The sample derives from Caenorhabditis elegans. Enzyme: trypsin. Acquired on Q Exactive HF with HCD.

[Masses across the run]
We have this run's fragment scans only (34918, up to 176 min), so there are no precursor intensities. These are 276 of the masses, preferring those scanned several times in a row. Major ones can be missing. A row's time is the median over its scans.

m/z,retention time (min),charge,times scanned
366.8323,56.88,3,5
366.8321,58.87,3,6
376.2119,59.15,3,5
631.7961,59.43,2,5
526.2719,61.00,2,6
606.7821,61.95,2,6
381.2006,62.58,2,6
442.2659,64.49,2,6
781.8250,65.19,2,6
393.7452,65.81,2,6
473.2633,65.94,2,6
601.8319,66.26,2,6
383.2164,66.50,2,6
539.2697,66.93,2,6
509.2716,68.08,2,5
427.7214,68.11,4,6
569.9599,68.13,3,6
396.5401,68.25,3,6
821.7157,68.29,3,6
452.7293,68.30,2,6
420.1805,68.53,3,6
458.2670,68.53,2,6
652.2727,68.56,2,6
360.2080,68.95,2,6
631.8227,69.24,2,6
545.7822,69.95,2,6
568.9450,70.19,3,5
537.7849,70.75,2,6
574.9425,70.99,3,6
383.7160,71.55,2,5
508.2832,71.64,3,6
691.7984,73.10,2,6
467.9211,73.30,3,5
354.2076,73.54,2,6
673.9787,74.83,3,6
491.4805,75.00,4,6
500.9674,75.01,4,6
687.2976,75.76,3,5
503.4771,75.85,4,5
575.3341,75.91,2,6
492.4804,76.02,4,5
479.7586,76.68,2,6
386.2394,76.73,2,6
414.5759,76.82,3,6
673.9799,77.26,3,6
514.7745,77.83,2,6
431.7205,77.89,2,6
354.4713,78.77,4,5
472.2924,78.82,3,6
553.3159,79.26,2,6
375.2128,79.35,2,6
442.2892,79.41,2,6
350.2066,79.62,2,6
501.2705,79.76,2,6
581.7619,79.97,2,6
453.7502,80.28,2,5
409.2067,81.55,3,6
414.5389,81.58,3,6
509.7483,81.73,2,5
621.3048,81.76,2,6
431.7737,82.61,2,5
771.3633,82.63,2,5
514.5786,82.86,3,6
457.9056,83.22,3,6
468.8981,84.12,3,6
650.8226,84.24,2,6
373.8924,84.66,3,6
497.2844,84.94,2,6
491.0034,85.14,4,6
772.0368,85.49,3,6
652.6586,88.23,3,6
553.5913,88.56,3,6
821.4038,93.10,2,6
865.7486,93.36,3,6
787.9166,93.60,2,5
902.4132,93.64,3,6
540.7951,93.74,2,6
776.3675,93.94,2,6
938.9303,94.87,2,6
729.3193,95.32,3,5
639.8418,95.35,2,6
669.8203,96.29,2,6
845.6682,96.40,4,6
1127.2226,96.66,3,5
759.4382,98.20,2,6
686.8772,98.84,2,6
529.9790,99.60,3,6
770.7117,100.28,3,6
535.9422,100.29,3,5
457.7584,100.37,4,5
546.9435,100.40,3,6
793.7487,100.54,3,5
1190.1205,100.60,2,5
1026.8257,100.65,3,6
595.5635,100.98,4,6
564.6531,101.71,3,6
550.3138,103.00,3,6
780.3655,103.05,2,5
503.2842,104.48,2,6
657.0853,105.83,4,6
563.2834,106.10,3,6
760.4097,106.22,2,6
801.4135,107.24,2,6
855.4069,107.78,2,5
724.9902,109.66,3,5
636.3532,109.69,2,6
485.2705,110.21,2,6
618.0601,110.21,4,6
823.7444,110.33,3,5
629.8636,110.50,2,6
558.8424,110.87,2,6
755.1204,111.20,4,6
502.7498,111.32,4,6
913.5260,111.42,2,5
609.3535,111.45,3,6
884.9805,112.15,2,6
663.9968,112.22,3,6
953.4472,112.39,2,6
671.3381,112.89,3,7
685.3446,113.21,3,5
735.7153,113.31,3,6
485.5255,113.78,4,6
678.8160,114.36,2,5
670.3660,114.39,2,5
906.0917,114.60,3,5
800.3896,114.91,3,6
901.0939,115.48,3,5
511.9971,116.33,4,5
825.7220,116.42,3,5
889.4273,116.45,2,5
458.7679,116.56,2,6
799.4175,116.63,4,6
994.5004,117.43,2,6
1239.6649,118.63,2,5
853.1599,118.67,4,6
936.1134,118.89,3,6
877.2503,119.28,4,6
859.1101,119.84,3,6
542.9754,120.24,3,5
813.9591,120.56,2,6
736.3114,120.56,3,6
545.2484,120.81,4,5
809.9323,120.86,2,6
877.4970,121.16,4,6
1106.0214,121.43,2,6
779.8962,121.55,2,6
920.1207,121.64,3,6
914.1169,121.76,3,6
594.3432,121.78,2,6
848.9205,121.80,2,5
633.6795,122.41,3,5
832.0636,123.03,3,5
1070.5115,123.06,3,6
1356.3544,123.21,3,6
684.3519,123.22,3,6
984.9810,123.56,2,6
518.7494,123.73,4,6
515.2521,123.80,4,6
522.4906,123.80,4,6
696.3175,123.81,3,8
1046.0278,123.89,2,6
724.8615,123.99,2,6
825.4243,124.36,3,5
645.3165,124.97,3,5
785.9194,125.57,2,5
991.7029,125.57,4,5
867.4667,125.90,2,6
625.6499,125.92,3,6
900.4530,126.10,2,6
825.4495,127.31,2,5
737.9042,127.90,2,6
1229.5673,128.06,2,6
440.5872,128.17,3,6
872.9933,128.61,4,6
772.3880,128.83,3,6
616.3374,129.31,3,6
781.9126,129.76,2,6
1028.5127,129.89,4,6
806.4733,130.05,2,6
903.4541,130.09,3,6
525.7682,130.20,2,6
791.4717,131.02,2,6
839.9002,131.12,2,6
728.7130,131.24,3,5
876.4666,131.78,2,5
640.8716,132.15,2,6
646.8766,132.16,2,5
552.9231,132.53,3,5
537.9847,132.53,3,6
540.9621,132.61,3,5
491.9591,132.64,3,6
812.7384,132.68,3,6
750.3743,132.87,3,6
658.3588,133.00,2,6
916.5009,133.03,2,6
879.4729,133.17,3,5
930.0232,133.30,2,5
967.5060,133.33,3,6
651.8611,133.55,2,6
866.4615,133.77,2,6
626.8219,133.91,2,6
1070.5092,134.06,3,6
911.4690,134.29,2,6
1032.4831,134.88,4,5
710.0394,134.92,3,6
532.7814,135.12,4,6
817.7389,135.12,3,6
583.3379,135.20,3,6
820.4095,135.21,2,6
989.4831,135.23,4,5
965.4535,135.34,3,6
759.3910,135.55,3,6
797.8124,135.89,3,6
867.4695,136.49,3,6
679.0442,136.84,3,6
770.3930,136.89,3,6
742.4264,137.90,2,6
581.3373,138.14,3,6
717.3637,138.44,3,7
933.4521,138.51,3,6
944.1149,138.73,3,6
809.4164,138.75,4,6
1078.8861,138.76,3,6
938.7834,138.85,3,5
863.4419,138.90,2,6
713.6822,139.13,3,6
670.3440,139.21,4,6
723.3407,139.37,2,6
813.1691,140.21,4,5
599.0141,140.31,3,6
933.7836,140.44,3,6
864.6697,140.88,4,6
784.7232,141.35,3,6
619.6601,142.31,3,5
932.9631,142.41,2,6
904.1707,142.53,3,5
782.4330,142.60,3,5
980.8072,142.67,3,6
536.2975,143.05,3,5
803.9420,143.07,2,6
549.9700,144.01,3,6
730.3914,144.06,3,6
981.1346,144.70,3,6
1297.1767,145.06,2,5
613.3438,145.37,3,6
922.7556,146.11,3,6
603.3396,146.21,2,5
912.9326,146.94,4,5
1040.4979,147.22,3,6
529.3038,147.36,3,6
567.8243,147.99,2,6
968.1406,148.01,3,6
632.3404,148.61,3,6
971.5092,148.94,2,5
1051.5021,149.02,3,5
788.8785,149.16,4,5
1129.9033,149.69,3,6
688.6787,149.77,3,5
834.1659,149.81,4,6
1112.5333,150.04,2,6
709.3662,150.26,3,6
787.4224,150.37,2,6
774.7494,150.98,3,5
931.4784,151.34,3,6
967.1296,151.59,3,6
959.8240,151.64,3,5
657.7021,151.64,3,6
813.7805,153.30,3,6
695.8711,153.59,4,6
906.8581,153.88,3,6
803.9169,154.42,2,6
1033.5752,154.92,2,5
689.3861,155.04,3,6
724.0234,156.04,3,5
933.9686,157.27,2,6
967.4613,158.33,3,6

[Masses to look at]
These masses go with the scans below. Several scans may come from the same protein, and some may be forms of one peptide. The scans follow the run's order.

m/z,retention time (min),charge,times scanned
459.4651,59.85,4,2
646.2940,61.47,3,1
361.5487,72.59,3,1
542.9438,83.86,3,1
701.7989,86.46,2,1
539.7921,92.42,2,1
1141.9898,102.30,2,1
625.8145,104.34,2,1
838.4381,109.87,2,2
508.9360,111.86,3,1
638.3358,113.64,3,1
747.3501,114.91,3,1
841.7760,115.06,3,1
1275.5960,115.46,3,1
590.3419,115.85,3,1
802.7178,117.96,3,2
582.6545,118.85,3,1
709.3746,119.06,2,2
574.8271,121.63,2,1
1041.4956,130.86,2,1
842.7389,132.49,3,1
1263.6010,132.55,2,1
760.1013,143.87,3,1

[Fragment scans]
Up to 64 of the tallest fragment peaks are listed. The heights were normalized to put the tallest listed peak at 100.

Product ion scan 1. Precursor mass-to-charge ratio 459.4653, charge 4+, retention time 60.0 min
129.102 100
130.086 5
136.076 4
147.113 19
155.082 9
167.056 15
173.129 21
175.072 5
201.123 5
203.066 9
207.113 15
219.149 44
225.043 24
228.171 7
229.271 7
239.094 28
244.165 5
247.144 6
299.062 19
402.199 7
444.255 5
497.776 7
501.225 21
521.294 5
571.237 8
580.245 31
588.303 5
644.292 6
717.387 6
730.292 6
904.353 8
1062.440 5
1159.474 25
Peptide matches:
1. VFSDVKPGTSSGGDHGC(+57.02)K | 90%
Protein: Probable elongation factor 1-beta/1-delta 2 (eef-1B.2, Q9U2H9)
Fragment annotation:
129.102,y1-18
130.086,y1-17
147.113,y1
219.149,a2
247.144,b2
501.225,y4
571.237,y12-18^2
580.245,y12^2
644.292,y13^2
730.292,y7
904.353,y9
1159.474,y12

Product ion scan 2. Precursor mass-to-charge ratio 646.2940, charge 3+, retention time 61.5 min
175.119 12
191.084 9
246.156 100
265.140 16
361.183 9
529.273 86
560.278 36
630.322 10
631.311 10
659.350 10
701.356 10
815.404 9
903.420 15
Peptide matches:
1. MSTVDREDSTNATPADAR | 90%
Protein: RAVE complex protein Rav1 C-terminal domain-containing protein (rbc-1, A0A4V0IKJ4)
Fragment annotation:
175.119,y1
191.084,a2
246.156,y2
265.140,y5^2
361.183,y3
529.273,y5
630.322,y6
701.356,y7
815.404,y8
903.420,y17^2

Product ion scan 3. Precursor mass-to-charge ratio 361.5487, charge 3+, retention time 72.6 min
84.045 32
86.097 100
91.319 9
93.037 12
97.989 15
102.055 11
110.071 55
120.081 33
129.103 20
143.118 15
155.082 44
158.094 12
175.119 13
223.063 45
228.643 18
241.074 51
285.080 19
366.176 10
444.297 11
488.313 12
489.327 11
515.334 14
Peptide matches: unknown

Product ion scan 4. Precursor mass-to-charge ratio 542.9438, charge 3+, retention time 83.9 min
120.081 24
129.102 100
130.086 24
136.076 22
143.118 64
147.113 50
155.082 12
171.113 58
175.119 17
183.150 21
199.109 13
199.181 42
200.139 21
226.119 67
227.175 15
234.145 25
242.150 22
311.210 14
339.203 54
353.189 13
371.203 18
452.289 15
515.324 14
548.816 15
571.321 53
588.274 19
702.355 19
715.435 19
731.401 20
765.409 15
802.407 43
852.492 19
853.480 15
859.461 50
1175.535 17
Peptide matches:
1. LPGALPSSDSMSLHSK | 90%
Protein: RAVE complex protein Rav1 C-terminal domain-containing protein (rbc-1, A0A4V0IKJ4)
Fragment annotation:
129.102,y1-18
130.086,y1-17
147.113,y1
183.150,a2
226.119,int. PGA
234.145,y2
242.150,int. GAL
311.210,a4
339.203,b4
353.189,y3-18
371.203,y3
452.289,b5
571.321,y5
588.274,y11^2
702.355,y6
1175.535,y11

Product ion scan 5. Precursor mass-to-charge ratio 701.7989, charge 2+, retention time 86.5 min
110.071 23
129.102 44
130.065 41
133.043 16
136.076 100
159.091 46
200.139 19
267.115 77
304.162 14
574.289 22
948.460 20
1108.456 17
Peptide matches:
1. MYC(+57.02)STWDQVGR | 60%
Protein: protein-synthesizing GTPase (tufm-2, G5EDF5), if the peptide is right
Fragment annotation:
133.043,immonium C(cam)
136.076,immonium Y
159.091,immonium W
267.115,a2
574.289,y5
948.460,y8

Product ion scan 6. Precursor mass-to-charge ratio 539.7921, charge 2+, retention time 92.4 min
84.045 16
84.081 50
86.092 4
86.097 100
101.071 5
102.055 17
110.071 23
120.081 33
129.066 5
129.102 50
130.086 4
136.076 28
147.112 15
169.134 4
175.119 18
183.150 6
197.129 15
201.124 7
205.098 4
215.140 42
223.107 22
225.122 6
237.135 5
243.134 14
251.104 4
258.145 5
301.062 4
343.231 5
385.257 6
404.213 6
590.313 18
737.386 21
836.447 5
Peptide matches:
1. ELVFSVGAEK | 99%
Protein: RAVE complex protein Rav1 C-terminal domain-containing protein (rbc-1, A0A4V0IKJ4)
Fragment annotation:
84.045,immonium E-18
84.081,immonium K-17
86.097,immonium L/I
101.071,int. GA-28
102.055,a1
120.081,immonium F
129.066,int. GA
129.102,y1-18
130.086,y1-17
147.112,y1
215.140,a2
225.122,b2-18
243.134,b2
258.145,y2-18
404.213,y4
590.313,y6
737.386,y7
836.447,y8

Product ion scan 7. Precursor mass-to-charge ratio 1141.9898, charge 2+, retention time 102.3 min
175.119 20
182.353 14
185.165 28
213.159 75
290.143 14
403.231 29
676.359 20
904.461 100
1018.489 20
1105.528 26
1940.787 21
Peptide matches:
1. IVMADDDDSSESNPMSSVIDR | 90%
Protein: RAVE complex protein Rav1 C-terminal domain-containing protein (rbc-1, A0A4V0IKJ4)
Fragment annotation:
175.119,y1
185.165,a2
213.159,b2
290.143,y2
403.231,y3
676.359,y6
904.461,y8
1018.489,y9
1105.528,y10

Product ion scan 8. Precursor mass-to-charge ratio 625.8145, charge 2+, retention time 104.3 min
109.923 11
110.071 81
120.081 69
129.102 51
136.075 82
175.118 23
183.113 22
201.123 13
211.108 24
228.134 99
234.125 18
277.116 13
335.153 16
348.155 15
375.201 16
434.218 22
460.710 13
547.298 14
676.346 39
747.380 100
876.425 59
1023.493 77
Peptide matches:
1. LNFEAELVC(+57.02)R | 99%
Protein: RAVE complex protein Rav1 C-terminal domain-containing protein (rbc-1, A0A4V0IKJ4)
Fragment annotation:
120.081,immonium F
175.118,y1
211.108,b2-17
228.134,b2
277.116,int. FE
335.153,y2
348.155,int. FEA
375.201,b3
434.218,y3
547.298,y4
676.346,y5
747.380,y6
876.425,y7
1023.493,y8

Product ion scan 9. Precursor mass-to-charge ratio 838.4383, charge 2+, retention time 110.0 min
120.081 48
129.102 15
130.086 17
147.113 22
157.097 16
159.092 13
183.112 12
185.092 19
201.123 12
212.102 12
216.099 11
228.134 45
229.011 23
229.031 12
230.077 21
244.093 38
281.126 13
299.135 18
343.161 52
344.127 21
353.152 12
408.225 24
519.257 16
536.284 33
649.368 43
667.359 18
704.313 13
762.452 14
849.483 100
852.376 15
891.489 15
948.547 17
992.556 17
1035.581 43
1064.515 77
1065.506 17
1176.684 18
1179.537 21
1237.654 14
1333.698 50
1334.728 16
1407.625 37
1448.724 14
Peptide matches:
1. INDPSNSVSILQNFK | 99%
Protein: Small ribosomal subunit protein mS29 (dap-3, G5EFC8)
Fragment annotation:
120.081,immonium F
129.102,y1-18
130.086,y1-17
147.113,y1
157.097,int. PS-28
183.112,int. SI-18
185.092,int. PS
201.123,int. SI
228.134,b2
230.077,int. ND
281.126,int. PSN-18
299.135,int. PSN
343.161,b3
408.225,y3
519.257,y4-17
536.284,y4
649.368,y5
667.359,y12^2
762.452,y6
849.483,y7
948.547,y8
1035.581,y9
1333.698,y12
1448.724,y13

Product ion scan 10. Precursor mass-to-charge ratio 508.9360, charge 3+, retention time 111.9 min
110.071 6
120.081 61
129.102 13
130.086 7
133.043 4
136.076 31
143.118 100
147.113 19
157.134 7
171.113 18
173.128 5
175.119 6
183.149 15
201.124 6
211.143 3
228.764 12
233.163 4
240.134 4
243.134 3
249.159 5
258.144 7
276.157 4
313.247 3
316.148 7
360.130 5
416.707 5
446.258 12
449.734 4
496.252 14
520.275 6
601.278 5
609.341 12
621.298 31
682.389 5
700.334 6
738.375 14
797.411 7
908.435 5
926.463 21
Peptide matches:
1. GIISDLEDHVAVEK | 99%
Protein: protein-synthesizing GTPase (tufm-2, G5EDF5)
Fragment annotation:
110.071,immonium H
129.102,y1-18
130.086,y1-17
143.118,a2
147.113,y1
171.113,b2
173.128,int. IS-28
201.124,int. IS
243.134,int. LE
258.144,y2-18
276.157,y2
316.148,int. ISD
446.258,y4
520.275,y9^2
621.298,y11^2
682.389,y6
797.411,y7
908.435,y8-18
926.463,y8

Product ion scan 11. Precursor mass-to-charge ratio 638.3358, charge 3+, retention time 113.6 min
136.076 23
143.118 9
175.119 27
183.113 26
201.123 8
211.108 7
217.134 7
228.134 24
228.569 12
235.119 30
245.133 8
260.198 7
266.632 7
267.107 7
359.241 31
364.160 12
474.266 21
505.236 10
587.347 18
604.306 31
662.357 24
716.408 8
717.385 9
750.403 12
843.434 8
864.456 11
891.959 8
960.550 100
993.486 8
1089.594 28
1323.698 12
Peptide matches:
1. LNTFNPHEPIYLDALR | 99%
Protein: RAVE complex protein Rav1 C-terminal domain-containing protein (rbc-1, A0A4V0IKJ4)
Fragment annotation:
136.076,immonium Y
175.119,y1
211.108,b2-17
228.134,b2
235.119,int. PH
267.107,int. HE
359.241,y3
364.160,int. PHE
474.266,y4
587.347,y5
662.357,y11^2
750.403,y6
843.434,y14^2
960.550,y8
1089.594,y9
1323.698,y11

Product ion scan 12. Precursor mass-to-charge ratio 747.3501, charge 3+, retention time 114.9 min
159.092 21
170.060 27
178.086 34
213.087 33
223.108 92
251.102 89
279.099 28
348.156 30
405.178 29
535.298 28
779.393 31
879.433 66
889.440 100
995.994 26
Peptide matches:
1. YSPDGYYLALSGDRDC(+57.02)FIK | 60%
Protein: RAVE complex protein Rav1 C-terminal domain-containing protein (rbc-1, A0A4V0IKJ4), if the peptide is right
Fragment annotation:
213.087,int. PD
223.108,a2
251.102,b2
348.156,b3
779.393,y13^2
889.440,y15^2

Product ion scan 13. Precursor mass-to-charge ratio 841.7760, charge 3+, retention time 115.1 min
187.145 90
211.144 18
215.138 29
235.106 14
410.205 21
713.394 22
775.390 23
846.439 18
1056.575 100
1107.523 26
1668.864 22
Peptide matches:
1. TINPATEKPIC(+57.02)ELPLATVADVDR | 60%
Protein: 10-formyltetrahydrofolate dehydrogenase (alh-3, G5ECV9), if the peptide is right
Fragment annotation:
187.145,a2
211.144,int. PI
215.138,b2
775.390,y7
846.439,y8
1056.575,y10
1668.864,y15

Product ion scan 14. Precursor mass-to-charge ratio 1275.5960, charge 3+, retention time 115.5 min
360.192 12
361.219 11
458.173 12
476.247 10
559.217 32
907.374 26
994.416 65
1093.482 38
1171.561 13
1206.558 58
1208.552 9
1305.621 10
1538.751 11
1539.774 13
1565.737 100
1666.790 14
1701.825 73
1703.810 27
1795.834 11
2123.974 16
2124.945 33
Peptide matches:
1. ITNMAPAAGHLSSSSLYPAC(+57.02)ETPYVLVSSDNDDSVR | 90%
Protein: RAVE complex protein Rav1 C-terminal domain-containing protein (rbc-1, A0A4V0IKJ4)
Fragment annotation:
360.192,int. PYV
361.219,y3
458.173,int. PAC(+57.02)E
476.247,y4
559.217,int. PAC(+57.02)ET
907.374,y8
994.416,y9
1093.482,y10
1206.558,y11
1305.621,y12
1538.751,b16
1565.737,y14
1666.790,y15
1701.825,b17
1795.834,y16
2123.974,y19

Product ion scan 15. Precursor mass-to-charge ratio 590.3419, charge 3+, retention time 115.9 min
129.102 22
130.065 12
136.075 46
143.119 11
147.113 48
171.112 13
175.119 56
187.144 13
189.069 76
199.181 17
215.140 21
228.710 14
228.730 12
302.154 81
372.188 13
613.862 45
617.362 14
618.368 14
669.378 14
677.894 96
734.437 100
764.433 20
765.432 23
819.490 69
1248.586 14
Peptide matches:
1. MGLLQTSRPLLVIGDR | 90%
Protein: Sec1 family domain-containing protein 1 (sly-1, Q20364)
Fragment annotation:
143.119,int. GL-28
171.112,int. GL
175.119,y1
189.069,b2
302.154,b3
613.862,y11^2
669.378,y12-17^2
677.894,y12^2
734.437,y13^2
819.490,y15^2

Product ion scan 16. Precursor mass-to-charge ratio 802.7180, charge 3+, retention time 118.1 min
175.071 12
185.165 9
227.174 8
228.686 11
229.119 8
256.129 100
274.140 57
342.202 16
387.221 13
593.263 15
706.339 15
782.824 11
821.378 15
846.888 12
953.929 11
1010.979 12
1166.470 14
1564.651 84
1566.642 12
Peptide matches:
1. SSVILDVKPWDDETDLGEMEK | 99%
Protein: Probable elongation factor 1-beta/1-delta 2 (eef-1B.2, Q9U2H9) (or a close relative)
Fragment annotation:
175.071,b2
227.174,int. IL
229.119,int. LD
256.129,b3-18
274.140,b3
342.202,int. ILD
387.221,b4
593.263,y5
706.339,y6
782.824,y13^2
821.378,y7
846.888,y14^2
953.929,y16^2
1166.470,y10
1564.651,y13

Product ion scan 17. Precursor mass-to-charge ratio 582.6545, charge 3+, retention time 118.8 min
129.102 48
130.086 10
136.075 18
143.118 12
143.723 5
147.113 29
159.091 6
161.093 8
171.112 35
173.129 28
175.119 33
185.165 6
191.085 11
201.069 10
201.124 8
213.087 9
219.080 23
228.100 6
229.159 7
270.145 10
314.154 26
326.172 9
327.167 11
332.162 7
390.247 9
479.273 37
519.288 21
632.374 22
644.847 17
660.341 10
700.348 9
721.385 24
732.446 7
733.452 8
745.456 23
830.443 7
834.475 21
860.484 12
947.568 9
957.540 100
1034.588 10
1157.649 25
Peptide matches:
1. LGSTVMSLPDLLESKR | 99%
Protein: Sec1 family domain-containing protein 1 (sly-1, Q20364)
Fragment annotation:
143.118,a2
171.112,b2
173.129,int. TV-28
175.119,y1
191.085,int. MS-28
201.069,int. MS-18
201.124,int. TV
213.087,int. PD
219.080,int. MS
314.154,int. TVM-18
326.172,int. LPD
332.162,int. TVM
390.247,y3
479.273,y8^2
519.288,y4
632.374,y5
644.847,y11^2
745.456,y6
860.484,y7
957.540,y8
1157.649,y10

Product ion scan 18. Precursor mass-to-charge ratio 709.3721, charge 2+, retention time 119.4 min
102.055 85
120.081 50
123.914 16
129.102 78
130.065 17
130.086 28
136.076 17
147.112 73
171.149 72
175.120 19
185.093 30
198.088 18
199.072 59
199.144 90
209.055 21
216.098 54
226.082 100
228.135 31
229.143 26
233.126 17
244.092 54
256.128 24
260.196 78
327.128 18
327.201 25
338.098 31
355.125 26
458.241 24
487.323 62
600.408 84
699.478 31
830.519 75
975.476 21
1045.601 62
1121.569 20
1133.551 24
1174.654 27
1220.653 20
Peptide matches:
1. ENESQMVLNILK | 99%
Protein: RAVE complex protein Rav1 C-terminal domain-containing protein (rbc-1, A0A4V0IKJ4)
Fragment annotation:
102.055,a1
129.102,y1-18
130.086,y1-17
147.112,y1
216.098,a2
226.082,b2-18
228.135,int. LN
244.092,b2
260.196,y2
327.201,int. VLN
355.125,b3-18
458.241,int. MVLN
487.323,y4
600.408,y5
699.478,y6
830.519,y7
1045.601,y9
1174.654,y10

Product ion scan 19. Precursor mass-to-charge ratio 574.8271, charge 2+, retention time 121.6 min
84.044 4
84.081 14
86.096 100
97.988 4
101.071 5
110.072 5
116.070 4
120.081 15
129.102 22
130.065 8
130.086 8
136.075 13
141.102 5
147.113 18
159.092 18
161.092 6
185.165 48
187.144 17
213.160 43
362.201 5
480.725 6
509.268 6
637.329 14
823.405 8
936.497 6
Peptide matches:
1. LVLWGAFGTGK | 99%
Protein: Small ribosomal subunit protein mS29 (dap-3, G5EFC8)
Fragment annotation:
84.081,immonium K-17
86.096,immonium L/I
120.081,immonium F
129.102,y1-18
130.086,y1-17
147.113,y1
159.092,immonium W
185.165,a2
213.160,b2
362.201,y4
509.268,y5
637.329,y7
823.405,y8
936.497,y9

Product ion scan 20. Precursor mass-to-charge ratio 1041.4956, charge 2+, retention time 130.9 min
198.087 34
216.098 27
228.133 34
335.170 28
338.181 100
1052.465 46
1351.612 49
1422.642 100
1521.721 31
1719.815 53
Peptide matches:
1. GSAFPTVAEAVQENLDDYR | 90%
Protein: Sec1 family domain-containing protein 1 (sly-1, Q20364)
Fragment annotation:
198.087,b3-18
216.098,b3
228.133,int. VQ
338.181,y2
1052.465,y8
1351.612,y11
1422.642,y12
1521.721,y13
1719.815,y15

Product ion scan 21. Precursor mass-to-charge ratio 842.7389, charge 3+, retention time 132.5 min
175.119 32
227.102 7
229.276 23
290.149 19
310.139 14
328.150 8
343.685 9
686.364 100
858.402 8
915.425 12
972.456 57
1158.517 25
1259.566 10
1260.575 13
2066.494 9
Peptide matches:
1. ETPAPETSIIDLTGEGGGDPLWDR | 90%
Protein: RAVE complex protein Rav1 C-terminal domain-containing protein (rbc-1, A0A4V0IKJ4)
Fragment annotation:
175.119,y1
227.102,int. PE
290.149,y2
310.139,b3-18
328.150,b3
343.685,y5^2
686.364,y5
858.402,y7
915.425,y8
972.456,y9
1158.517,y11
1259.566,y12
1260.575,y12 isotope

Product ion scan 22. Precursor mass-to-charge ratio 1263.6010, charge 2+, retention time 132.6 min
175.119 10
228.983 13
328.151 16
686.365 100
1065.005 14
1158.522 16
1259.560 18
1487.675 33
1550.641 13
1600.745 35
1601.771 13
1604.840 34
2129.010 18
The same neutral mass as scan 21, in a different charge state and at about the same time. Shared peaks include that scan's b3, y1, y5, y11 and y12.
Peptide matches:
1. ETPAPETSIIDLTGEGGGDPLWDR | 90%
Protein: RAVE complex protein Rav1 C-terminal domain-containing protein (rbc-1, A0A4V0IKJ4)
Fragment annotation:
175.119,y1
328.151,b3
686.365,y5
1158.522,y11
1259.560,y12
1487.675,y14

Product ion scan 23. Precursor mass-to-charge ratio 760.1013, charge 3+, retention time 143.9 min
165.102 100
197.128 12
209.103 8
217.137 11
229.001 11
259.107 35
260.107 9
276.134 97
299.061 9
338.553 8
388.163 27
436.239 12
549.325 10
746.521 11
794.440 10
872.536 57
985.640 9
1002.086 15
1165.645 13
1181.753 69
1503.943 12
Peptide matches:
1. FQMQQIIAHPVLPLLLTTSK | 90%
Protein: RAVE complex protein Rav1 C-terminal domain-containing protein (rbc-1, A0A4V0IKJ4)
Fragment annotation:
197.128,int. PV
209.103,int. AH
259.107,b2-17
260.107,int. QM
276.134,b2
388.163,int. QMQ
436.239,y4
549.325,y5
872.536,y8
985.640,y9
1002.086,y18^2
1181.753,y11

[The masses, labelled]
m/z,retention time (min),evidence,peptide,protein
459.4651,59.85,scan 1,VFSDVKPGTSSGGDHGC(+57.02)K,eef-1B.2
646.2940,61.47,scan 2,MSTVDREDSTNATPADAR,rbc-1
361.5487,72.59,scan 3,unlabelled,-
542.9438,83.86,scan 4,LPGALPSSDSMSLHSK,rbc-1
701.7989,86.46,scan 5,MYC(+57.02)STWDQVGR (uncertain),"tufm-2, if the peptide is right"
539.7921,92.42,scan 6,ELVFSVGAEK,rbc-1
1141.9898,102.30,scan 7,IVMADDDDSSESNPMSSVIDR,rbc-1
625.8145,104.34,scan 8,LNFEAELVC(+57.02)R,rbc-1
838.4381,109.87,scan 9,INDPSNSVSILQNFK,dap-3
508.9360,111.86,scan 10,GIISDLEDHVAVEK,tufm-2
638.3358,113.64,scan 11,LNTFNPHEPIYLDALR,rbc-1
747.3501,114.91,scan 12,YSPDGYYLALSGDRDC(+57.02)FIK (uncertain),"rbc-1, if the peptide is right"
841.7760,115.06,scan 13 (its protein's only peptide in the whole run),TINPATEKPIC(+57.02)ELPLATVADVDR (uncertain),"alh-3, if the peptide is right (rests on one peptide)"
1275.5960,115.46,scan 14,ITNMAPAAGHLSSSSLYPAC(+57.02)ETPYVLVSSDNDDSVR,rbc-1
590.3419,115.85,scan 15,MGLLQTSRPLLVIGDR,sly-1
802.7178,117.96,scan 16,SSVILDVKPWDDETDLGEMEK,eef-1B.2 (or a close relative)
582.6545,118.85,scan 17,LGSTVMSLPDLLESKR,sly-1
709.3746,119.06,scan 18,ENESQMVLNILK,rbc-1
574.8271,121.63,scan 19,LVLWGAFGTGK,dap-3
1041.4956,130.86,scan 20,GSAFPTVAEAVQENLDDYR,sly-1
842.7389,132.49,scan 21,ETPAPETSIIDLTGEGGGDPLWDR,rbc-1
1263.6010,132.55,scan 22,ETPAPETSIIDLTGEGGGDPLWDR,rbc-1
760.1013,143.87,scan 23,FQMQQIIAHPVLPLLLTTSK,rbc-1

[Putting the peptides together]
- Scans 1 and 16: 2 peptides of Probable elongation factor 1-beta/1-delta 2 (eef-1B.2, Q9U2H9). These scans cover residues 33-50 and 177-197 of its 263 residues. 1 of the peptides could also come from a close relative.
- Scans 2, 4, 6, 7, 8, 11, 14, 18, 21, 22 and 23: 10 peptides of RAVE complex protein Rav1 C-terminal domain-containing protein (rbc-1, A0A4V0IKJ4). These scans cover residues 265-288, 393-402, 517-548, 614-633, 812-832, 899-908, 919-954, 1302-1313 and 1379-1396 of its 3029 residues. Scan 12 may belong here too.
- Scans 9 and 19: 2 peptides of Small ribosomal subunit protein mS29 (dap-3, G5EFC8). These scans cover residues 94-104 and 148-162 of its 375 residues.
- Scans 15, 17 and 20: 3 peptides of Sec1 family domain-containing protein 1 (sly-1, Q20364). These scans cover residues 242-257, 315-333 and 370-385 of its 675 residues.